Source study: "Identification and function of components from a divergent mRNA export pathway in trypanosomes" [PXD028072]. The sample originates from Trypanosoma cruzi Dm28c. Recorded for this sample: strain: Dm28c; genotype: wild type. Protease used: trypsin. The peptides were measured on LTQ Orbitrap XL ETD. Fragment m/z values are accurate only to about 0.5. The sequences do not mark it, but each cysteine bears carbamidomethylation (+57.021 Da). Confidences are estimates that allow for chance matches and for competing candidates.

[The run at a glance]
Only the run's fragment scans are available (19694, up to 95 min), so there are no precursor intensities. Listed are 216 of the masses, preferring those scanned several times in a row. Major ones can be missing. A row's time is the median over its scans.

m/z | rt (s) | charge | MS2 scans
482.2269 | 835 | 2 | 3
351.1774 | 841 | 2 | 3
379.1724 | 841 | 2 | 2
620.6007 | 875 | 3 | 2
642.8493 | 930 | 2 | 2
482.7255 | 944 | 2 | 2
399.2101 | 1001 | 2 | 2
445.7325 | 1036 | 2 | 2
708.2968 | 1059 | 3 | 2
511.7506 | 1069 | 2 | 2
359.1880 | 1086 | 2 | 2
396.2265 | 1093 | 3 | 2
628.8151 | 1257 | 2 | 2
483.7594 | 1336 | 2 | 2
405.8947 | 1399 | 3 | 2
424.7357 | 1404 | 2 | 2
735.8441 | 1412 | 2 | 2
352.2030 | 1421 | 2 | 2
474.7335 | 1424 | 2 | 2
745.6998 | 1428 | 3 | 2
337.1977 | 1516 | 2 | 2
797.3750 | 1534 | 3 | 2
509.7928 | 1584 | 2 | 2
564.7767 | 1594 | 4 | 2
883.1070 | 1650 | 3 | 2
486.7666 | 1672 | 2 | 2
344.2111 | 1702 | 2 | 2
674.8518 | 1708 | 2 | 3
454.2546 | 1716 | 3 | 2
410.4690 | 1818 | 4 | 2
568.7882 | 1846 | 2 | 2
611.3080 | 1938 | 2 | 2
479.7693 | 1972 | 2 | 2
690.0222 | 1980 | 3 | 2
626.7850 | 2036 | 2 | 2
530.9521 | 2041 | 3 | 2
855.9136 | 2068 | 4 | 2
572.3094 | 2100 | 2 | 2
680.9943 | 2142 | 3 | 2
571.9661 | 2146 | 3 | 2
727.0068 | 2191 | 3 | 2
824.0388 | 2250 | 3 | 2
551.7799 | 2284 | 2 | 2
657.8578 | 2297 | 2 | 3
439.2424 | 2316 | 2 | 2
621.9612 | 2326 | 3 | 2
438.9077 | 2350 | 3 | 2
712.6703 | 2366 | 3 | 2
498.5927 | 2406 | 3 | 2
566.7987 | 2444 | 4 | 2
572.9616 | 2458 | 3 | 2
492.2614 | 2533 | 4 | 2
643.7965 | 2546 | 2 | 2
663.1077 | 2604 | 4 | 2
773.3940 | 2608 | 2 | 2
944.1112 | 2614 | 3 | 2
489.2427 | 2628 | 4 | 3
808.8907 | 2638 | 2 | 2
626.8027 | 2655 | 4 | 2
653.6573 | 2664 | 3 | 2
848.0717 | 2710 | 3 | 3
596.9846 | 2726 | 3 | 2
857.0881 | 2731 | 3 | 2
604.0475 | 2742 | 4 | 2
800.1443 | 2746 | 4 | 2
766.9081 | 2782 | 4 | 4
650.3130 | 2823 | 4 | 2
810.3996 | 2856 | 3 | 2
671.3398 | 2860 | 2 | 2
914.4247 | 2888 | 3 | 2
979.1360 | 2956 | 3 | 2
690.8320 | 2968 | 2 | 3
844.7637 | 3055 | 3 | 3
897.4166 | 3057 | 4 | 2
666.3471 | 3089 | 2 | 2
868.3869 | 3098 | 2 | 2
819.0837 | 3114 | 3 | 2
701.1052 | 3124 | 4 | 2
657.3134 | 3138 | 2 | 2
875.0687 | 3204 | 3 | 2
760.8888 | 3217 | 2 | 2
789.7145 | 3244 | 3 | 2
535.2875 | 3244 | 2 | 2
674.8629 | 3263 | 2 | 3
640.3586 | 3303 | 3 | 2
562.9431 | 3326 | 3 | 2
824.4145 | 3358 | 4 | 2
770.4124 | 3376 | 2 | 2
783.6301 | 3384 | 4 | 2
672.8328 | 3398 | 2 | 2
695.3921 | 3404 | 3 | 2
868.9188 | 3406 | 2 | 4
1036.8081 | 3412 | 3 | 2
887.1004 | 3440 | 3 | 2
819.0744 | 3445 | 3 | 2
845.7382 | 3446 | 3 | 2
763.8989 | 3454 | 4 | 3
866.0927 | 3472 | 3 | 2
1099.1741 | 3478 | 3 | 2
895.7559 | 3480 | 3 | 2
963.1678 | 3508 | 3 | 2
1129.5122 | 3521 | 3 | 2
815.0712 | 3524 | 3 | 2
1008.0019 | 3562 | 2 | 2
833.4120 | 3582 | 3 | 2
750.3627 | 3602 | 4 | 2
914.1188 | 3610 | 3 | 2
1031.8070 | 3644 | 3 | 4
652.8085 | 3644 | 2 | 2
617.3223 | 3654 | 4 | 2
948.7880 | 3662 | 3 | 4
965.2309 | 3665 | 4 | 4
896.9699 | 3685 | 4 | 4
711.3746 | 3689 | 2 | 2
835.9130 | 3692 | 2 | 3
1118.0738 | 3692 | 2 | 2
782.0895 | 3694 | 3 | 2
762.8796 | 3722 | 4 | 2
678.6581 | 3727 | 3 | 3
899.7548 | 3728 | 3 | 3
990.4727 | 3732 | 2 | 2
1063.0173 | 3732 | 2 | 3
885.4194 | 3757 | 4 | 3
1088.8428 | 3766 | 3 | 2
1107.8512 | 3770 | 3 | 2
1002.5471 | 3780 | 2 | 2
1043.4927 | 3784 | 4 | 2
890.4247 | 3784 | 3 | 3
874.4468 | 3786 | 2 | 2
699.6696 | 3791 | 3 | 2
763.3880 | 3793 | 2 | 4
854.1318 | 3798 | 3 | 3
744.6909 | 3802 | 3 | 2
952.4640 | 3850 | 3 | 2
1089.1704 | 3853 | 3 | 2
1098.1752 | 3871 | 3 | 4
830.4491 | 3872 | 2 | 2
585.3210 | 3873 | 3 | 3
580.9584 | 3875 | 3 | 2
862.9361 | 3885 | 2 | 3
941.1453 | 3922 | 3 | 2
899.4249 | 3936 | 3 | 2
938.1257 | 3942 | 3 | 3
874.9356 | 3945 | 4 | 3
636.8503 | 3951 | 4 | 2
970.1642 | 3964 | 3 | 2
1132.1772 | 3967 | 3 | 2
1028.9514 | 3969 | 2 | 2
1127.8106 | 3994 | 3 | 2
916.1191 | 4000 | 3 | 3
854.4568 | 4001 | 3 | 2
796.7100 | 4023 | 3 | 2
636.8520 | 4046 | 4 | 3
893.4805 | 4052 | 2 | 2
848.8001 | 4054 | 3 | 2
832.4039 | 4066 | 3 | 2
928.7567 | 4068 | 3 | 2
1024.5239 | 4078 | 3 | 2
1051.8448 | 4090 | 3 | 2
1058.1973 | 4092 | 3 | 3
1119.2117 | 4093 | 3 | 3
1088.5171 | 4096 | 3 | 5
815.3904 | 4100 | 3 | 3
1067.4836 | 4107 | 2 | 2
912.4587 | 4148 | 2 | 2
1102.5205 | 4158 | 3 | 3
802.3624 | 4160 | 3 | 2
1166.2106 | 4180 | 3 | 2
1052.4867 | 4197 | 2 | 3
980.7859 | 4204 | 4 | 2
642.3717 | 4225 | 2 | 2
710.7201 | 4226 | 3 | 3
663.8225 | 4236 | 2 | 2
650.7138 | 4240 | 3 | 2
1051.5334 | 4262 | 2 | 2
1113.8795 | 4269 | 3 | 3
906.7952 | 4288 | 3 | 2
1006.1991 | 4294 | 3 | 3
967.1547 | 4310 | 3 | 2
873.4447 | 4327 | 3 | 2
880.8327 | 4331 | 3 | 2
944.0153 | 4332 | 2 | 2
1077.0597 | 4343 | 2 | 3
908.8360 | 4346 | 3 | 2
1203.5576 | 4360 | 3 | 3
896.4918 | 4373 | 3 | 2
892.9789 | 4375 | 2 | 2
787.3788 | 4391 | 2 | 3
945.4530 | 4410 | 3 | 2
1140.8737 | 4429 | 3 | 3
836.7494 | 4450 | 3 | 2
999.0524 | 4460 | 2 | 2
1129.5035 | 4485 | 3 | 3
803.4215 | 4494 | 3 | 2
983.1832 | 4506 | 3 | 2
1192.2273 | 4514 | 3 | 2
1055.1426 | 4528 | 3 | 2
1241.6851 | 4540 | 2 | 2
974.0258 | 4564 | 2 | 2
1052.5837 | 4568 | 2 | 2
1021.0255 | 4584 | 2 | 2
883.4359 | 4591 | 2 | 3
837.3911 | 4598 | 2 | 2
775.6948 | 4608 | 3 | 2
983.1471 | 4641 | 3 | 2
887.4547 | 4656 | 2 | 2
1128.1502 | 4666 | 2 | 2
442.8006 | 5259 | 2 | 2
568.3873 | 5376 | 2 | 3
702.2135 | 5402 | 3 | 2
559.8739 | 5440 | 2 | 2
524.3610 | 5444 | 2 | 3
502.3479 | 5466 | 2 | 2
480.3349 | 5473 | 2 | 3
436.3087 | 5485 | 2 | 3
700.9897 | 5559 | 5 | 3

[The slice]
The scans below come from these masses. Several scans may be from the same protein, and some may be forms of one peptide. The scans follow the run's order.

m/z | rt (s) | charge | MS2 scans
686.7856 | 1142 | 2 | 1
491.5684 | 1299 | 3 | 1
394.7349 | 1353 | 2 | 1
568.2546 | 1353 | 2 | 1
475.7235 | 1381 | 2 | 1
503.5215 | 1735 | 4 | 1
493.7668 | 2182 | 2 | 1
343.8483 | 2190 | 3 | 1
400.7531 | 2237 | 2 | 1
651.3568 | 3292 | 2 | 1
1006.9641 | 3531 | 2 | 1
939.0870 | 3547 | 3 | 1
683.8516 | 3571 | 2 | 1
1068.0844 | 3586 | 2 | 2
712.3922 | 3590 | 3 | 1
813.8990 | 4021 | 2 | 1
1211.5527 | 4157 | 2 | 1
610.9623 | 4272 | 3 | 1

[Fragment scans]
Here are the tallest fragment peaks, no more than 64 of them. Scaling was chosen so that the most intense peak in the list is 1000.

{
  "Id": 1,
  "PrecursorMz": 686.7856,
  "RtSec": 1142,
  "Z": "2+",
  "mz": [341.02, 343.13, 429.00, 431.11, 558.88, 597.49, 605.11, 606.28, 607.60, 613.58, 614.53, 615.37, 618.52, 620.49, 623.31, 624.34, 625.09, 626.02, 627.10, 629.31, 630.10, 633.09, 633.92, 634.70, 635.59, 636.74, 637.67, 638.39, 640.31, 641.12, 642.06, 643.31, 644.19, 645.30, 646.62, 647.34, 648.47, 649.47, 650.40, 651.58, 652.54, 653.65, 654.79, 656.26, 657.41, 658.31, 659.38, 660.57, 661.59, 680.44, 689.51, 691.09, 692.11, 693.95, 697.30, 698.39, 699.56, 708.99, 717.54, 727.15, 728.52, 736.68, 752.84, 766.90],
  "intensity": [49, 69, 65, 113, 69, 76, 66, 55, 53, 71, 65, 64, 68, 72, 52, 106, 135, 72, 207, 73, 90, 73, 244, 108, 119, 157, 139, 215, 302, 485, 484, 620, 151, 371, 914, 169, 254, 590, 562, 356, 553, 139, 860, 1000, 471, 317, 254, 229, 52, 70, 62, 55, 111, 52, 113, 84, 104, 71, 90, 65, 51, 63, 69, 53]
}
ID: no peptide assigned

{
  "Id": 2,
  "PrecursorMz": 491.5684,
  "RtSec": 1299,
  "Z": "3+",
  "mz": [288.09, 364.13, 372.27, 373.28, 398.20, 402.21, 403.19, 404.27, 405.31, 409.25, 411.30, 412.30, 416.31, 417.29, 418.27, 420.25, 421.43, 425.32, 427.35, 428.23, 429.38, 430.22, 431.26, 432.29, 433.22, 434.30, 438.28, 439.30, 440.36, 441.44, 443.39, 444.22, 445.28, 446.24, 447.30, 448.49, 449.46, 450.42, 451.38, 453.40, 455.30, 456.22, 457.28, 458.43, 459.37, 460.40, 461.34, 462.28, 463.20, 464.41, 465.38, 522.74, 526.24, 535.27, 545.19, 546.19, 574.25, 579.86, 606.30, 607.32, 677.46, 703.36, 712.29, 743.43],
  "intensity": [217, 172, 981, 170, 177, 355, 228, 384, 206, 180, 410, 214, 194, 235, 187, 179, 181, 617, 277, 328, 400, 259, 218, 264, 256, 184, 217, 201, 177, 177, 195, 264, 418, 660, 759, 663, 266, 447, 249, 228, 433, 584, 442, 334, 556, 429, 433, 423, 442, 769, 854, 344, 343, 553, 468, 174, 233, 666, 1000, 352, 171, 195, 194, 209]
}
ID: EGKNDSVHACVTR
Confidence in the match: almost certain
Other possibilities: none
Fragment matches: 535.27: y4; 606.30: y5; 743.43: y6; 372.27: y6^2; 465.38: y8^2; 522.74: y9^2; 579.86: y10^2; 607.32: y5+i

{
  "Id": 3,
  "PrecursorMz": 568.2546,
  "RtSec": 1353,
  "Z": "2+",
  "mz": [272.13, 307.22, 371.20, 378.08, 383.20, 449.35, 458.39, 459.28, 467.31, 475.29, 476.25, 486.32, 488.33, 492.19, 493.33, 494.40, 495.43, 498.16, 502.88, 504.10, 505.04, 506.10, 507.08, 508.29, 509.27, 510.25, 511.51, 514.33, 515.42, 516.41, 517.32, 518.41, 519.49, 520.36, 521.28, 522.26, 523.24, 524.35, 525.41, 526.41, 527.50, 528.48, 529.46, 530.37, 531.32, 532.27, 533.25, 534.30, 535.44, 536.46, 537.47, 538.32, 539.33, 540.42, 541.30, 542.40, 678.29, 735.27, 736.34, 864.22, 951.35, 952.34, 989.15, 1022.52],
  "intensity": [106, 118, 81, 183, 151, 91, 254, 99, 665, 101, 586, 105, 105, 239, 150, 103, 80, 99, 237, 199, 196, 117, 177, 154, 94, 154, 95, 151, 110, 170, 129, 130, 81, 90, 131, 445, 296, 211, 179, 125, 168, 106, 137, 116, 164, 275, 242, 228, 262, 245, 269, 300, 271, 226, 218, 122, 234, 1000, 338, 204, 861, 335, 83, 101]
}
ID: LASEGDANACK
Confidence in the match: almost certain
Other possibilities: none
Fragment matches: 307.22: y2; 378.08: y3; 492.19: y4; 678.29: y6; 735.27: y7; 864.22: y8; 951.35: y9; 476.25: y9^2; 1022.52: y10; 272.13: b3; 467.31: y9-18^2; 383.20: b4-18; 736.34: y7+i; 952.34: y9+i

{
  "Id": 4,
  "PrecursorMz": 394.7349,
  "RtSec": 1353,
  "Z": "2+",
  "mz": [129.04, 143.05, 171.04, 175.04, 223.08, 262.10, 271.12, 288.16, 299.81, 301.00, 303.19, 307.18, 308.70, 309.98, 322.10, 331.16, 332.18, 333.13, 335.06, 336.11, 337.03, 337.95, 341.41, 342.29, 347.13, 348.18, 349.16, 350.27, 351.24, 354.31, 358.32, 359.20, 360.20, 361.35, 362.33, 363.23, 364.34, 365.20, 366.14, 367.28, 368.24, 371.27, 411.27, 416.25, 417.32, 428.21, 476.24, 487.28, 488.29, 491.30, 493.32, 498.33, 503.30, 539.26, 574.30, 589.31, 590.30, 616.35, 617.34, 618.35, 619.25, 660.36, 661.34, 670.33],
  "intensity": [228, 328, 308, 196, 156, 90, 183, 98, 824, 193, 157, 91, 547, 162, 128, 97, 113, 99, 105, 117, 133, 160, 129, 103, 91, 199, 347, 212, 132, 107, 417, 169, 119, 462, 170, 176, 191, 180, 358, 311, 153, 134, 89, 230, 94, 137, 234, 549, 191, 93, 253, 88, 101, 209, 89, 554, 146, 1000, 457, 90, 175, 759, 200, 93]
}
ID: KALDVSR
Confidence in the match: highly likely
Other possibilities: none
Fragment matches: 175.04: y1; 262.10: y2; 361.35: y3; 476.24: y4; 589.31: y5; 660.36: y6; 428.21: b4; 590.30: y5+i; 661.34: y6+i

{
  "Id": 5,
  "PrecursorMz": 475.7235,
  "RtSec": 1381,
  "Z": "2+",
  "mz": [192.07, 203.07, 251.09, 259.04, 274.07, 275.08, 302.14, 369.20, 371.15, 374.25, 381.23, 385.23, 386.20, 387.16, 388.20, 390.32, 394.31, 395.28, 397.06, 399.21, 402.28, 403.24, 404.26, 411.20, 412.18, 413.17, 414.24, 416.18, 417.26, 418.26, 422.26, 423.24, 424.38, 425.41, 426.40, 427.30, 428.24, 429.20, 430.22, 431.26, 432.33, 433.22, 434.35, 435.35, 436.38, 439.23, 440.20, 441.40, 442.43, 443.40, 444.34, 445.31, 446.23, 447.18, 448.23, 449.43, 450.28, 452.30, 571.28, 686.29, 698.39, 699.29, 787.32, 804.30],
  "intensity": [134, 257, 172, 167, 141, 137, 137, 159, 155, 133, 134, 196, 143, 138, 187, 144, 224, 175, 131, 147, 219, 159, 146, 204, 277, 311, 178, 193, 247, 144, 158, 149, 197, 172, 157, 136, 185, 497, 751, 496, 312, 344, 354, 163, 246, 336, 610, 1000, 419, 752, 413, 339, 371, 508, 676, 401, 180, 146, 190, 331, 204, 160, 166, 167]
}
ID: YTDHGVMK
Confidence in the match: highly likely
Other possibilities: none
Fragment matches: 434.35: y4; 571.28: y5; 686.29: y6; 787.32: y7; 804.30: b7

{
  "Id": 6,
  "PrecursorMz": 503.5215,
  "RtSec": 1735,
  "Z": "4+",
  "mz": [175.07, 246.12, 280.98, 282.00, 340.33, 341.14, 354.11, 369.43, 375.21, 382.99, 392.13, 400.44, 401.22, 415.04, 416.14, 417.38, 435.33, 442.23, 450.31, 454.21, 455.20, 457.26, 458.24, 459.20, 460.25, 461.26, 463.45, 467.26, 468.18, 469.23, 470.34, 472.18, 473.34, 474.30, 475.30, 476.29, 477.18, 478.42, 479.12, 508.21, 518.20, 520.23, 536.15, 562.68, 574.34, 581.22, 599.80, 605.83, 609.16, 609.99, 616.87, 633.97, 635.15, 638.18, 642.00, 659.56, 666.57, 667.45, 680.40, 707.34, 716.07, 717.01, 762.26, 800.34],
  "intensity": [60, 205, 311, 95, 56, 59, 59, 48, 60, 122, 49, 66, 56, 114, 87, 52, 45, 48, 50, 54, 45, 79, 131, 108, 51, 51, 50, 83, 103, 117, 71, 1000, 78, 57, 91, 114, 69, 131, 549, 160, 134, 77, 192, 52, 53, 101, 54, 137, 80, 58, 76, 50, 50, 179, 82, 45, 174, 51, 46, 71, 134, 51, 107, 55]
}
ID: VPEGQKPHCQGIVVVHAR
Confidence in the match: almost certain
Other possibilities: none
Fragment matches: 175.07: y1; 246.12: y2; 581.22: y5; 680.40: y6; 458.24: y12^3; 605.83: y16^3; 666.57: b12^2; 716.07: b13^2; 508.21: b9-18^2; 382.99: y3 or b4; 638.18: y11^2 or y17^3

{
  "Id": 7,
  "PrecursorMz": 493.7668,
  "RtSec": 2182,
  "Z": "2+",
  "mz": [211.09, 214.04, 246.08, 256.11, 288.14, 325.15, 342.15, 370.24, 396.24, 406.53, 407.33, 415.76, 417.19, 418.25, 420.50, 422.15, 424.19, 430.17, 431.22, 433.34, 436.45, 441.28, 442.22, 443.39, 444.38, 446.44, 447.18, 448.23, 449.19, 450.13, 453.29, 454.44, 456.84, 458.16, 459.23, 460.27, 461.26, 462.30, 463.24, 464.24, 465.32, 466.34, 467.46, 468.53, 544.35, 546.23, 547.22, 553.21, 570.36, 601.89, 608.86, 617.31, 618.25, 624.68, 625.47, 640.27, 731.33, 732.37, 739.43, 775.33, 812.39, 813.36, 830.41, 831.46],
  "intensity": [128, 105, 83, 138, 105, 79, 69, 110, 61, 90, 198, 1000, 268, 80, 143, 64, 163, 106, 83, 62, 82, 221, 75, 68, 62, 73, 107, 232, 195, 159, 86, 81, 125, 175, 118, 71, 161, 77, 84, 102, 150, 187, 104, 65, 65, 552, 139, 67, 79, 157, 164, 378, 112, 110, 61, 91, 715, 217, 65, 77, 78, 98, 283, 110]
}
ID: GVVNAEELR
Confidence in the match: almost certain
Other possibilities: none
Fragment matches: 288.14: y2; 417.19: y3; 546.23: y4; 617.31: y5; 731.33: y6; 830.41: y7; 415.76: y7^2; 465.32: y8^2; 256.11: b3; 370.24: b4; 441.28: b5; 570.36: b6; 813.36: y7-17; 424.19: b5-17; 553.21: b6-17; 342.15: a4; 418.25: y3+i; 442.22: b5+i; 547.22: y4+i; 618.25: y5+i; 732.37: y6+i; 831.46: y7+i

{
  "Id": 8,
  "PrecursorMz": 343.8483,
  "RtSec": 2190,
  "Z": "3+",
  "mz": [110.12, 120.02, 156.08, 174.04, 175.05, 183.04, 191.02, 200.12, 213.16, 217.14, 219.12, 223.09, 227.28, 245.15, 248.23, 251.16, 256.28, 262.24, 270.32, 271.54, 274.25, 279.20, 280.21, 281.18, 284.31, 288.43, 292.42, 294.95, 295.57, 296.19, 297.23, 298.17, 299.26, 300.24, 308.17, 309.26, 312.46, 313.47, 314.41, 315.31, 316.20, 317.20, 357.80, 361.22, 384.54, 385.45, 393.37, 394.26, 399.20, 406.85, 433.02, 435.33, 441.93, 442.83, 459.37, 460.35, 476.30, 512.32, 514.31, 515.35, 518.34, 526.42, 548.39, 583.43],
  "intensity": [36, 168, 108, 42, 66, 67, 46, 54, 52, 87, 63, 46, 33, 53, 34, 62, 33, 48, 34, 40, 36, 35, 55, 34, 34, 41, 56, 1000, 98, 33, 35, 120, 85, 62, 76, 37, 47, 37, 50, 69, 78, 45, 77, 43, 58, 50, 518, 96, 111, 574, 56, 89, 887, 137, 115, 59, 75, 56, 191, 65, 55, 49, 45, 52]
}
ID: FPAMAIHSR
Confidence in the match: almost certain
Other possibilities: none
Fragment matches: 175.05: y1; 262.24: y2; 399.20: y3; 512.32: y4; 393.37: y7^2; 441.93: y8^2; 294.95: y8^3; 518.34: b5; 298.17: b3-18; 217.14: a2; 110.12: imm H; 120.02: imm F

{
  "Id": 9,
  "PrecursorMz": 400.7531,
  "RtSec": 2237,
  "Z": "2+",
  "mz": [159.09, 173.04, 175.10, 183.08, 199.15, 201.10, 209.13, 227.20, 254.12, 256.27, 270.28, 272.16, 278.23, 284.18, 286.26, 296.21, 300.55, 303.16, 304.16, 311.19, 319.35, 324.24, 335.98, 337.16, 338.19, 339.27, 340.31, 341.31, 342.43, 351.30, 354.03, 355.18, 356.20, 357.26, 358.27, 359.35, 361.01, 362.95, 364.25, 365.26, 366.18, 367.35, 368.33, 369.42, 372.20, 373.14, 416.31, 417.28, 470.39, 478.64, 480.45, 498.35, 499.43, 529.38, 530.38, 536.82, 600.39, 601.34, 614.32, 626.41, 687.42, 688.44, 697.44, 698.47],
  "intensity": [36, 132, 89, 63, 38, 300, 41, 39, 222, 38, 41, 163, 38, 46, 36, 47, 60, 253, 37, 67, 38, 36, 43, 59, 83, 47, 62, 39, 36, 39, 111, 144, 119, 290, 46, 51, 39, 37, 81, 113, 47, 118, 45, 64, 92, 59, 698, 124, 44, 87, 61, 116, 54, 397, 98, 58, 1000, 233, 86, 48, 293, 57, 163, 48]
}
ID: LSALIQR
Confidence in the match: almost certain
Other possibilities: none
Fragment matches: 175.10: y1; 303.16: y2; 416.31: y3; 529.38: y4; 600.39: y5; 687.42: y6; 201.10: b2; 272.16: b3; 498.35: b5; 626.41: b6; 183.08: b2-18; 254.12: b3-18; 173.04: a2; 357.26: a4; 417.28: y3+i; 530.38: y4+i; 601.34: y5+i; 688.44: y6+i

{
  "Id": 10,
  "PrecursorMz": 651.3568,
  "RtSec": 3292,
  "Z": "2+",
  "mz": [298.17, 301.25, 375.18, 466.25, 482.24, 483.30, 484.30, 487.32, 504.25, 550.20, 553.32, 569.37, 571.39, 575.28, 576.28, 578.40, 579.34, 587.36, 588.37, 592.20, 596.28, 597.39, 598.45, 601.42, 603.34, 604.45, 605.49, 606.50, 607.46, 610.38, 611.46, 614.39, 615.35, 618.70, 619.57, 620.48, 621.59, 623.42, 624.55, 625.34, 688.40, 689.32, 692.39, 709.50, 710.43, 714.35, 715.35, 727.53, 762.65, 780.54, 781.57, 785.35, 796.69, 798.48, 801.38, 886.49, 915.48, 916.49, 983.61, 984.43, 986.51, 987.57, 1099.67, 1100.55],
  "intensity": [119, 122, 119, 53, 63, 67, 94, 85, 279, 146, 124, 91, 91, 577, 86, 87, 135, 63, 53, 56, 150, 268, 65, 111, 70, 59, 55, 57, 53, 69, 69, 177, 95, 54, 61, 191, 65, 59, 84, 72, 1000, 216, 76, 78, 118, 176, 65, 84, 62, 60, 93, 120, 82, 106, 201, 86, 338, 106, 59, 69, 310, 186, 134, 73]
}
ID: TTIANILAEEAR
Confidence in the match: almost certain
Other possibilities: none
Fragment matches: 375.18: y3; 504.25: y4; 575.28: y5; 688.40: y6; 801.38: y7; 915.48: y8; 986.51: y9; 1099.67: y10; 614.39: b6; 727.53: b7; 798.48: b8; 298.17: b3-18; 483.30: b5-18; 484.30: b5-17; 596.28: b6-18; 597.39: b6-17; 709.50: b7-18; 710.43: b7-17; 780.54: b8-18; 576.28: y5+i; 598.45: b6-17+i; 615.35: b6+i; 689.32: y6+i; 916.49: y8+i; 987.57: y9+i; 1100.55: y10+i

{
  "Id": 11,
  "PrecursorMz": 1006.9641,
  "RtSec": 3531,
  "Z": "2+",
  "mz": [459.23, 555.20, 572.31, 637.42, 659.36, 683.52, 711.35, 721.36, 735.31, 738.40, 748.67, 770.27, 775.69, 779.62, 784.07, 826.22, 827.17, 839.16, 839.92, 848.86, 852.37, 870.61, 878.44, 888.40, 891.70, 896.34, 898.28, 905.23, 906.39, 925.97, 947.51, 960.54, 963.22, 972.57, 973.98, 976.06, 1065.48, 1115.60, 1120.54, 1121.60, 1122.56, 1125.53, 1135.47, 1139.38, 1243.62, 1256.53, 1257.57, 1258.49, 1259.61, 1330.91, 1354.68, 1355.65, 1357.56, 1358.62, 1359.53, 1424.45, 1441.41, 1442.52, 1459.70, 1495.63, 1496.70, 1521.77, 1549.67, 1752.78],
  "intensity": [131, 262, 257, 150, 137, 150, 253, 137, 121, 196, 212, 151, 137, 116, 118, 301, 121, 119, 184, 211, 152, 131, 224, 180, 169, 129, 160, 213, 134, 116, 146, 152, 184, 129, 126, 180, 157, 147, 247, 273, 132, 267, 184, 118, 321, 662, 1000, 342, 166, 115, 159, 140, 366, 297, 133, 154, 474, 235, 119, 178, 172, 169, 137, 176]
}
ID: ELTDISTQLNQSQYMNQ
Confidence in the match: almost certain
Other possibilities: none
Fragment matches: 555.20: y4; 770.27: y6; 898.28: y7; 1125.53: y9; 1354.68: y11; 1441.41: y12; 459.23: b4; 572.31: b5; 659.36: b6; 888.40: b8; 1115.60: b10; 1243.62: b11; 1752.78: b15; 1355.65: y11+i; 1442.52: y12+i

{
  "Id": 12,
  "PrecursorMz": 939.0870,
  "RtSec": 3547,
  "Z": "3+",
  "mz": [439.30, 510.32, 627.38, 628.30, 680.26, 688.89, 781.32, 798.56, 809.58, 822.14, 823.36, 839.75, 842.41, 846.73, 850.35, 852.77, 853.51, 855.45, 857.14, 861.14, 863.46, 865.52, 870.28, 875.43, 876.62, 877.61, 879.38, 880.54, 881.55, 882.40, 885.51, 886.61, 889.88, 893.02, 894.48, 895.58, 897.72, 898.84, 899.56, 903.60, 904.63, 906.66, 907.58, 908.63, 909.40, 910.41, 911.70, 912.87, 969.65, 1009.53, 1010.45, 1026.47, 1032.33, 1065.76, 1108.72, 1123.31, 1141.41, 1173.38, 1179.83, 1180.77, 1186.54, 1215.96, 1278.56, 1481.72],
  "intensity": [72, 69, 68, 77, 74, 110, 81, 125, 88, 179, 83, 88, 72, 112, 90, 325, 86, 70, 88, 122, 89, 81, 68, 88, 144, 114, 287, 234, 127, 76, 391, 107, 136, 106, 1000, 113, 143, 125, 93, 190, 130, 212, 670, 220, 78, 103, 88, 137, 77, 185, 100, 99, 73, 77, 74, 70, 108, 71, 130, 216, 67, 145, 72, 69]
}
ID: GTGGLAPDEPEAQQQYFFGPYEEER
Confidence in the match: highly likely
Other possibilities: none
Fragment matches: 879.38: y7; 1026.47: y8; 861.14: y13^2; 1215.96: y20^2; 798.56: b9; 822.14: b16^2; 439.30: b6-18; 1009.53: y16^2 or y8-17

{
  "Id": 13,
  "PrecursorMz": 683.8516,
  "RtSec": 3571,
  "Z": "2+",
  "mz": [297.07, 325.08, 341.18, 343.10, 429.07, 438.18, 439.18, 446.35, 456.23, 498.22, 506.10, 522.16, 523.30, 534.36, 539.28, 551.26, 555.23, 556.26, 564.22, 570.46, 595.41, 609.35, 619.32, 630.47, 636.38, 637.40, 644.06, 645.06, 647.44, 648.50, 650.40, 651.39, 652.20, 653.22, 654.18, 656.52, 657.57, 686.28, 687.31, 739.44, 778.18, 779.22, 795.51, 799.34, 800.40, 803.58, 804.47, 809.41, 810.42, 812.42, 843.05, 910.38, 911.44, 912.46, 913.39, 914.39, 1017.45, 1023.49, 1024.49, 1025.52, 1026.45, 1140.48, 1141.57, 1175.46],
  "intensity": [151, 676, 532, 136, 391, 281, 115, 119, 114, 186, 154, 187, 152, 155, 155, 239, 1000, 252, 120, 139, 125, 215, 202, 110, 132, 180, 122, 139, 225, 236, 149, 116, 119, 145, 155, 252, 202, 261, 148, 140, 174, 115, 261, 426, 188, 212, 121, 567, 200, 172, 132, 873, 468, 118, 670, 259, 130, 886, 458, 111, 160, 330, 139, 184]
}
ID: LLNLNLMGCYR
Confidence in the match: almost certain
Other possibilities: none
Fragment matches: 498.22: y3; 555.23: y4; 686.28: y5; 799.34: y6; 913.39: y7; 1026.45: y8; 1140.48: y9; 341.18: b3; 812.42: b7; 551.26: b5-17; 795.51: b7-17; 556.26: y4+i; 687.31: y5+i; 800.40: y6+i; 914.39: y7+i; 1141.57: y9+i

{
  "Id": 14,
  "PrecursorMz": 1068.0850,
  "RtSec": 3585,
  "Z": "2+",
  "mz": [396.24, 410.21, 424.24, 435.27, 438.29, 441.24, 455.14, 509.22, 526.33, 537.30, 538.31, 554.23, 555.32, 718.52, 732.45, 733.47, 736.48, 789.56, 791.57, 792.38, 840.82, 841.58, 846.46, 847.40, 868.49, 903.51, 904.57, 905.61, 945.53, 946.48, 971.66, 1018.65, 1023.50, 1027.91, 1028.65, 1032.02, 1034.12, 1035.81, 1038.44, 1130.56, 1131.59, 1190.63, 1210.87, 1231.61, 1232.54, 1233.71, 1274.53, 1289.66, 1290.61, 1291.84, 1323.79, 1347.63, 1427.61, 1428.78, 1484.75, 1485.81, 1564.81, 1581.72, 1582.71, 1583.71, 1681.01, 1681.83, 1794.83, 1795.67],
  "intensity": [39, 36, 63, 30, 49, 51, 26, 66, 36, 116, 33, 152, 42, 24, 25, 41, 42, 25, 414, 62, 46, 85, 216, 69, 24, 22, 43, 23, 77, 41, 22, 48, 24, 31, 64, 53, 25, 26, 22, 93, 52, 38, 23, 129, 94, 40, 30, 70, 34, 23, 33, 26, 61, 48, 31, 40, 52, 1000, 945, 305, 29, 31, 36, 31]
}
ID: AGVINVPGPVTGGAVGGPFNNLK
Confidence in the match: almost certain
Other possibilities: none
Fragment matches: 732.45: y6; 789.56: y7; 846.46: y8; 945.53: y9; 1130.56: y12; 1231.61: y13; 1427.61: y15; 1484.75: y16; 1581.72: y17; 791.57: y17^2; 1681.01: y18; 1794.83: y19; 455.14: b5; 554.23: b6; 904.57: b10; 1190.63: b14; 1289.66: b15; 1564.81: y17-17; 438.29: b5-17; 526.33: a6; 537.30: b6-17 or y11^2; 555.32: b6+i; 847.40: y8+i; 905.61: b10+i; 946.48: y9+i; 1131.59: y12+i; 1232.54: y13+i; 1290.61: b15+i; 1428.78: y15+i; 1582.71: y17+i; 1681.83: y18+i; 1795.67: y19+i

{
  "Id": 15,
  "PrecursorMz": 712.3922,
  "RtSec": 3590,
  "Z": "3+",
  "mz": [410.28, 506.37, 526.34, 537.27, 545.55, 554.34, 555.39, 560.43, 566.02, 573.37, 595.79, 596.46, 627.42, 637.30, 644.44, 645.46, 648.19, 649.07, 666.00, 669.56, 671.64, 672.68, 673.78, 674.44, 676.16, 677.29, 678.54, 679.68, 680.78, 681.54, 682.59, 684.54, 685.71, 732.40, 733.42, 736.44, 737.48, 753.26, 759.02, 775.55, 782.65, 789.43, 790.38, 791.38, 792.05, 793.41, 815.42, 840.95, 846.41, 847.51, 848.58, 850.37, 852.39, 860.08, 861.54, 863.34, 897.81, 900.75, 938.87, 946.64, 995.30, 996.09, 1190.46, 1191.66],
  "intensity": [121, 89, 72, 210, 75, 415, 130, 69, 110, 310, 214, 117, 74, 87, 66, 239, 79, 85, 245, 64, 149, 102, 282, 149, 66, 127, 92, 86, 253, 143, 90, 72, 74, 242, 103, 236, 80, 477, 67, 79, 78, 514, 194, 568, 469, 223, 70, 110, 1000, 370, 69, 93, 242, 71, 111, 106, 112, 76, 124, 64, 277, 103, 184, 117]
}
The same neutral mass as scan 14, in a different charge state and at about the same time. Recurring here: scan 14's b6, y6, y7, y8 and y17^2.
ID: AGVINVPGPVTGGAVGGPFNNLK
Confidence in the match: highly likely
Other possibilities: none
Fragment matches: 732.40: y6; 789.43: y7; 846.41: y8; 566.02: y12^2; 666.00: y14^2; 791.38: y17^2; 840.95: y18^2; 554.34: b6; 560.43: b13^2; 595.79: b14^2; 645.46: b15^2; 673.78: b16^2; 815.42: b19-18^2; 526.34: a6; 537.27: y11^2 or b6-17; 995.30: b22^2 or y21-18^2; 555.39: b6+i; 733.42: y6+i; 790.38: y7+i; 847.51: y8+i

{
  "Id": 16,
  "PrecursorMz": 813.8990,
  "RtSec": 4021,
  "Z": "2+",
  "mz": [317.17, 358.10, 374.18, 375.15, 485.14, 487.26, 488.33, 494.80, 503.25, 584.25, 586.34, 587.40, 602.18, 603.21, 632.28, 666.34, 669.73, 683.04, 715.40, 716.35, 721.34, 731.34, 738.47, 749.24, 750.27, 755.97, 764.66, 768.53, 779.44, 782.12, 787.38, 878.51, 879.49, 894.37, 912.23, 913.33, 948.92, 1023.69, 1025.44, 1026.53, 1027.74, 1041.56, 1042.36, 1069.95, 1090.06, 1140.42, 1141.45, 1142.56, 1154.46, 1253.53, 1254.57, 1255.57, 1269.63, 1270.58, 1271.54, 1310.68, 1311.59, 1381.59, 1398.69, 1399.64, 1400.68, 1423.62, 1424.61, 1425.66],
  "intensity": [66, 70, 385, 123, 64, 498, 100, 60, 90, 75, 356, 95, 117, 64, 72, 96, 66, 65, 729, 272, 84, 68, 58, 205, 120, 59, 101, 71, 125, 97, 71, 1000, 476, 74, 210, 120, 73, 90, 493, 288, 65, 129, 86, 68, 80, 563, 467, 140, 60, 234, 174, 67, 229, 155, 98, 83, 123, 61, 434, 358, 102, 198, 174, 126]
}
ID: VEEEDFYEVLGLGK
Confidence in the match: almost certain
Other possibilities: none
Fragment matches: 317.17: y3; 374.18: y4; 487.26: y5; 586.34: y6; 715.40: y7; 878.51: y8; 1025.44: y9; 1269.63: y11; 1398.69: y12; 764.66: y13^2; 358.10: b3; 602.18: b5; 749.24: b6; 912.23: b7; 1253.53: b10; 1310.68: b11; 1423.62: b12; 1381.59: y12-17; 584.25: b5-18; 731.34: b6-18; 894.37: b7-18; 721.34: a6; 1140.42: b9 or y10; 375.15: y4+i; 488.33: y5+i; 587.40: y6+i; 716.35: y7+i; 750.27: b6+i; 879.49: y8+i; 913.33: b7+i; 1026.53: y9+i; 1254.57: b10+i; 1270.58: y11+i; 1399.64: y12+i; 1424.61: b12+i

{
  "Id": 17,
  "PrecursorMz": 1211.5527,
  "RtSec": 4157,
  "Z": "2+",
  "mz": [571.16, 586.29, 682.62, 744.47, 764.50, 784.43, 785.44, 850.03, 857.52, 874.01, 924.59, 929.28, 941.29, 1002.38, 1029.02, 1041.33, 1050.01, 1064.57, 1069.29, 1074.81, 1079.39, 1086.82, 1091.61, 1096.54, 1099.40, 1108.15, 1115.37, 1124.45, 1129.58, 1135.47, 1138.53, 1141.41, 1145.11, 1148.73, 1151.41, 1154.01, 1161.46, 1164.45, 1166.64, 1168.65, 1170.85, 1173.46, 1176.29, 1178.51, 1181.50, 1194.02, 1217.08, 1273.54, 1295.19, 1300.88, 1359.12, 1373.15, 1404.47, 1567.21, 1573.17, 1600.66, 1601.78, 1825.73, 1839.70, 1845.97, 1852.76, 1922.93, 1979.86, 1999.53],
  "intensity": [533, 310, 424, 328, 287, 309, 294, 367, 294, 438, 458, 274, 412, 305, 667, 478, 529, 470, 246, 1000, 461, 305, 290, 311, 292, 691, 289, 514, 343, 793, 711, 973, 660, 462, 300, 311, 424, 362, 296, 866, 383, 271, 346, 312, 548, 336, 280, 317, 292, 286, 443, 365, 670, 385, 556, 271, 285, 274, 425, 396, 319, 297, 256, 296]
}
ID: no confident match

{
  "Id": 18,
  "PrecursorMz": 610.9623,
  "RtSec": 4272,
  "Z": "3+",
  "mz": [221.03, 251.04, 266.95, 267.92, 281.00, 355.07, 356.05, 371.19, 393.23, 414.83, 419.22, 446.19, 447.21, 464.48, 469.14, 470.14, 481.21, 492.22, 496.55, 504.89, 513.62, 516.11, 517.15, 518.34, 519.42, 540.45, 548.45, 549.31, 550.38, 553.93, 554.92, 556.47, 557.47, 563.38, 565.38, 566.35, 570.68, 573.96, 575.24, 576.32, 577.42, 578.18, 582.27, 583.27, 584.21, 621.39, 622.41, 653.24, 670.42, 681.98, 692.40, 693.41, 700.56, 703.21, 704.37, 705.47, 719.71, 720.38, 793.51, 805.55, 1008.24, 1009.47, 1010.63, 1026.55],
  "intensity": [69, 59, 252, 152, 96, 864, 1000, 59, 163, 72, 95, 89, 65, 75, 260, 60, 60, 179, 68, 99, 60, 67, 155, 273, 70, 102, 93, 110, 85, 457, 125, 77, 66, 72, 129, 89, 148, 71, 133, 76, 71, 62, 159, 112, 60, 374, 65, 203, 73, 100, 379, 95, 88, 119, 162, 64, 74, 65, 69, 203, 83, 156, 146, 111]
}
ID: RHMAAWGISEAEAM[Oxidation]VR
Confidence in the match: about even
Other possibilities: none
Fragment matches: 492.22: y4; 621.39: y5; 692.40: y6; 570.68: b10^2; 670.42: b12^2; 549.31: b5-18; 793.51: b7-17; 622.41: y5+i; 693.41: y6+i

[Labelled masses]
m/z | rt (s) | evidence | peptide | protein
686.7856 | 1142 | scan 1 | not assigned | -
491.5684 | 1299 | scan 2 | EGKNDSVHACVTR | Glucokinase (V5BBU8)
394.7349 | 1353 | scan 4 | KALDVSR | RNA helicase (V5B1V6)
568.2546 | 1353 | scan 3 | LASEGDANACK | Glucokinase (V5BBU8)
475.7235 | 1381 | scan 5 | YTDHGVMK | RNA helicase (V5B1V6)
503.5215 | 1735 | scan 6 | VPEGQKPHCQGIVVVHAR | RNA helicase (V5B1V6)
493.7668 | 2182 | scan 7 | GVVNAEELR | Phosphoribulokinase/uridine kinase domain-containing protein (V5AZD0)
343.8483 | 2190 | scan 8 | FPAMAIHSR | RNA helicase (V5B1V6)
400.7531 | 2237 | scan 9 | LSALIQR | RNA helicase (V5B1V6)
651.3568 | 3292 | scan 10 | TTIANILAEEAR | Phosphoribulokinase/uridine kinase domain-containing protein (V5AZD0)
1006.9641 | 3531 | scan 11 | ELTDISTQLNQSQYMNQ | RNA helicase (V5B1V6)
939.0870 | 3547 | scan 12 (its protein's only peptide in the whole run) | GTGGLAPDEPEAQQQYFFGPYEEER | Uncharacterized protein (V5DUH5) (rests on one peptide)
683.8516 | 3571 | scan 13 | LLNLNLMGCYR | Glucokinase (V5BBU8)
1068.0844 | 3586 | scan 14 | AGVINVPGPVTGGAVGGPFNNLK | Glucokinase (V5BBU8)
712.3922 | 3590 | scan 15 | AGVINVPGPVTGGAVGGPFNNLK | Glucokinase (V5BBU8)
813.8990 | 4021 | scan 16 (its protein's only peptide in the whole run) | VEEEDFYEVLGLGK | Heat shock protein DNAJ (V5D3L3) (rests on one peptide)
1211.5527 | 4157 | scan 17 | not assigned | -
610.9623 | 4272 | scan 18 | RHMAAWGISEAEAM[Oxidation]VR (uncertain) | Phosphoribulokinase/uridine kinase domain-containing protein (V5AZD0), if the peptide is right

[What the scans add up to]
- Scans 2, 3, 13, 14 and 15: 4 peptides of Glucokinase (TCDM_06590, V5BBU8). These scans cover residues 42-54, 86-108, 267-277 and 351-361 of its 376 residues.
- Scans 4, 5, 6, 8, 9 and 11: 6 peptides of RNA helicase (TCDM_04204, V5B1V6). These scans cover residues 102-119, 172-185, 308-316, 401-408 and 420-436 of its 436 residues.
- Scans 7 and 10: 2 peptides of Phosphoribulokinase/uridine kinase domain-containing protein (TCDM_05145, V5AZD0). These scans cover residues 5-13 and 44-55 of its 250 residues. Scan 18 may belong here too.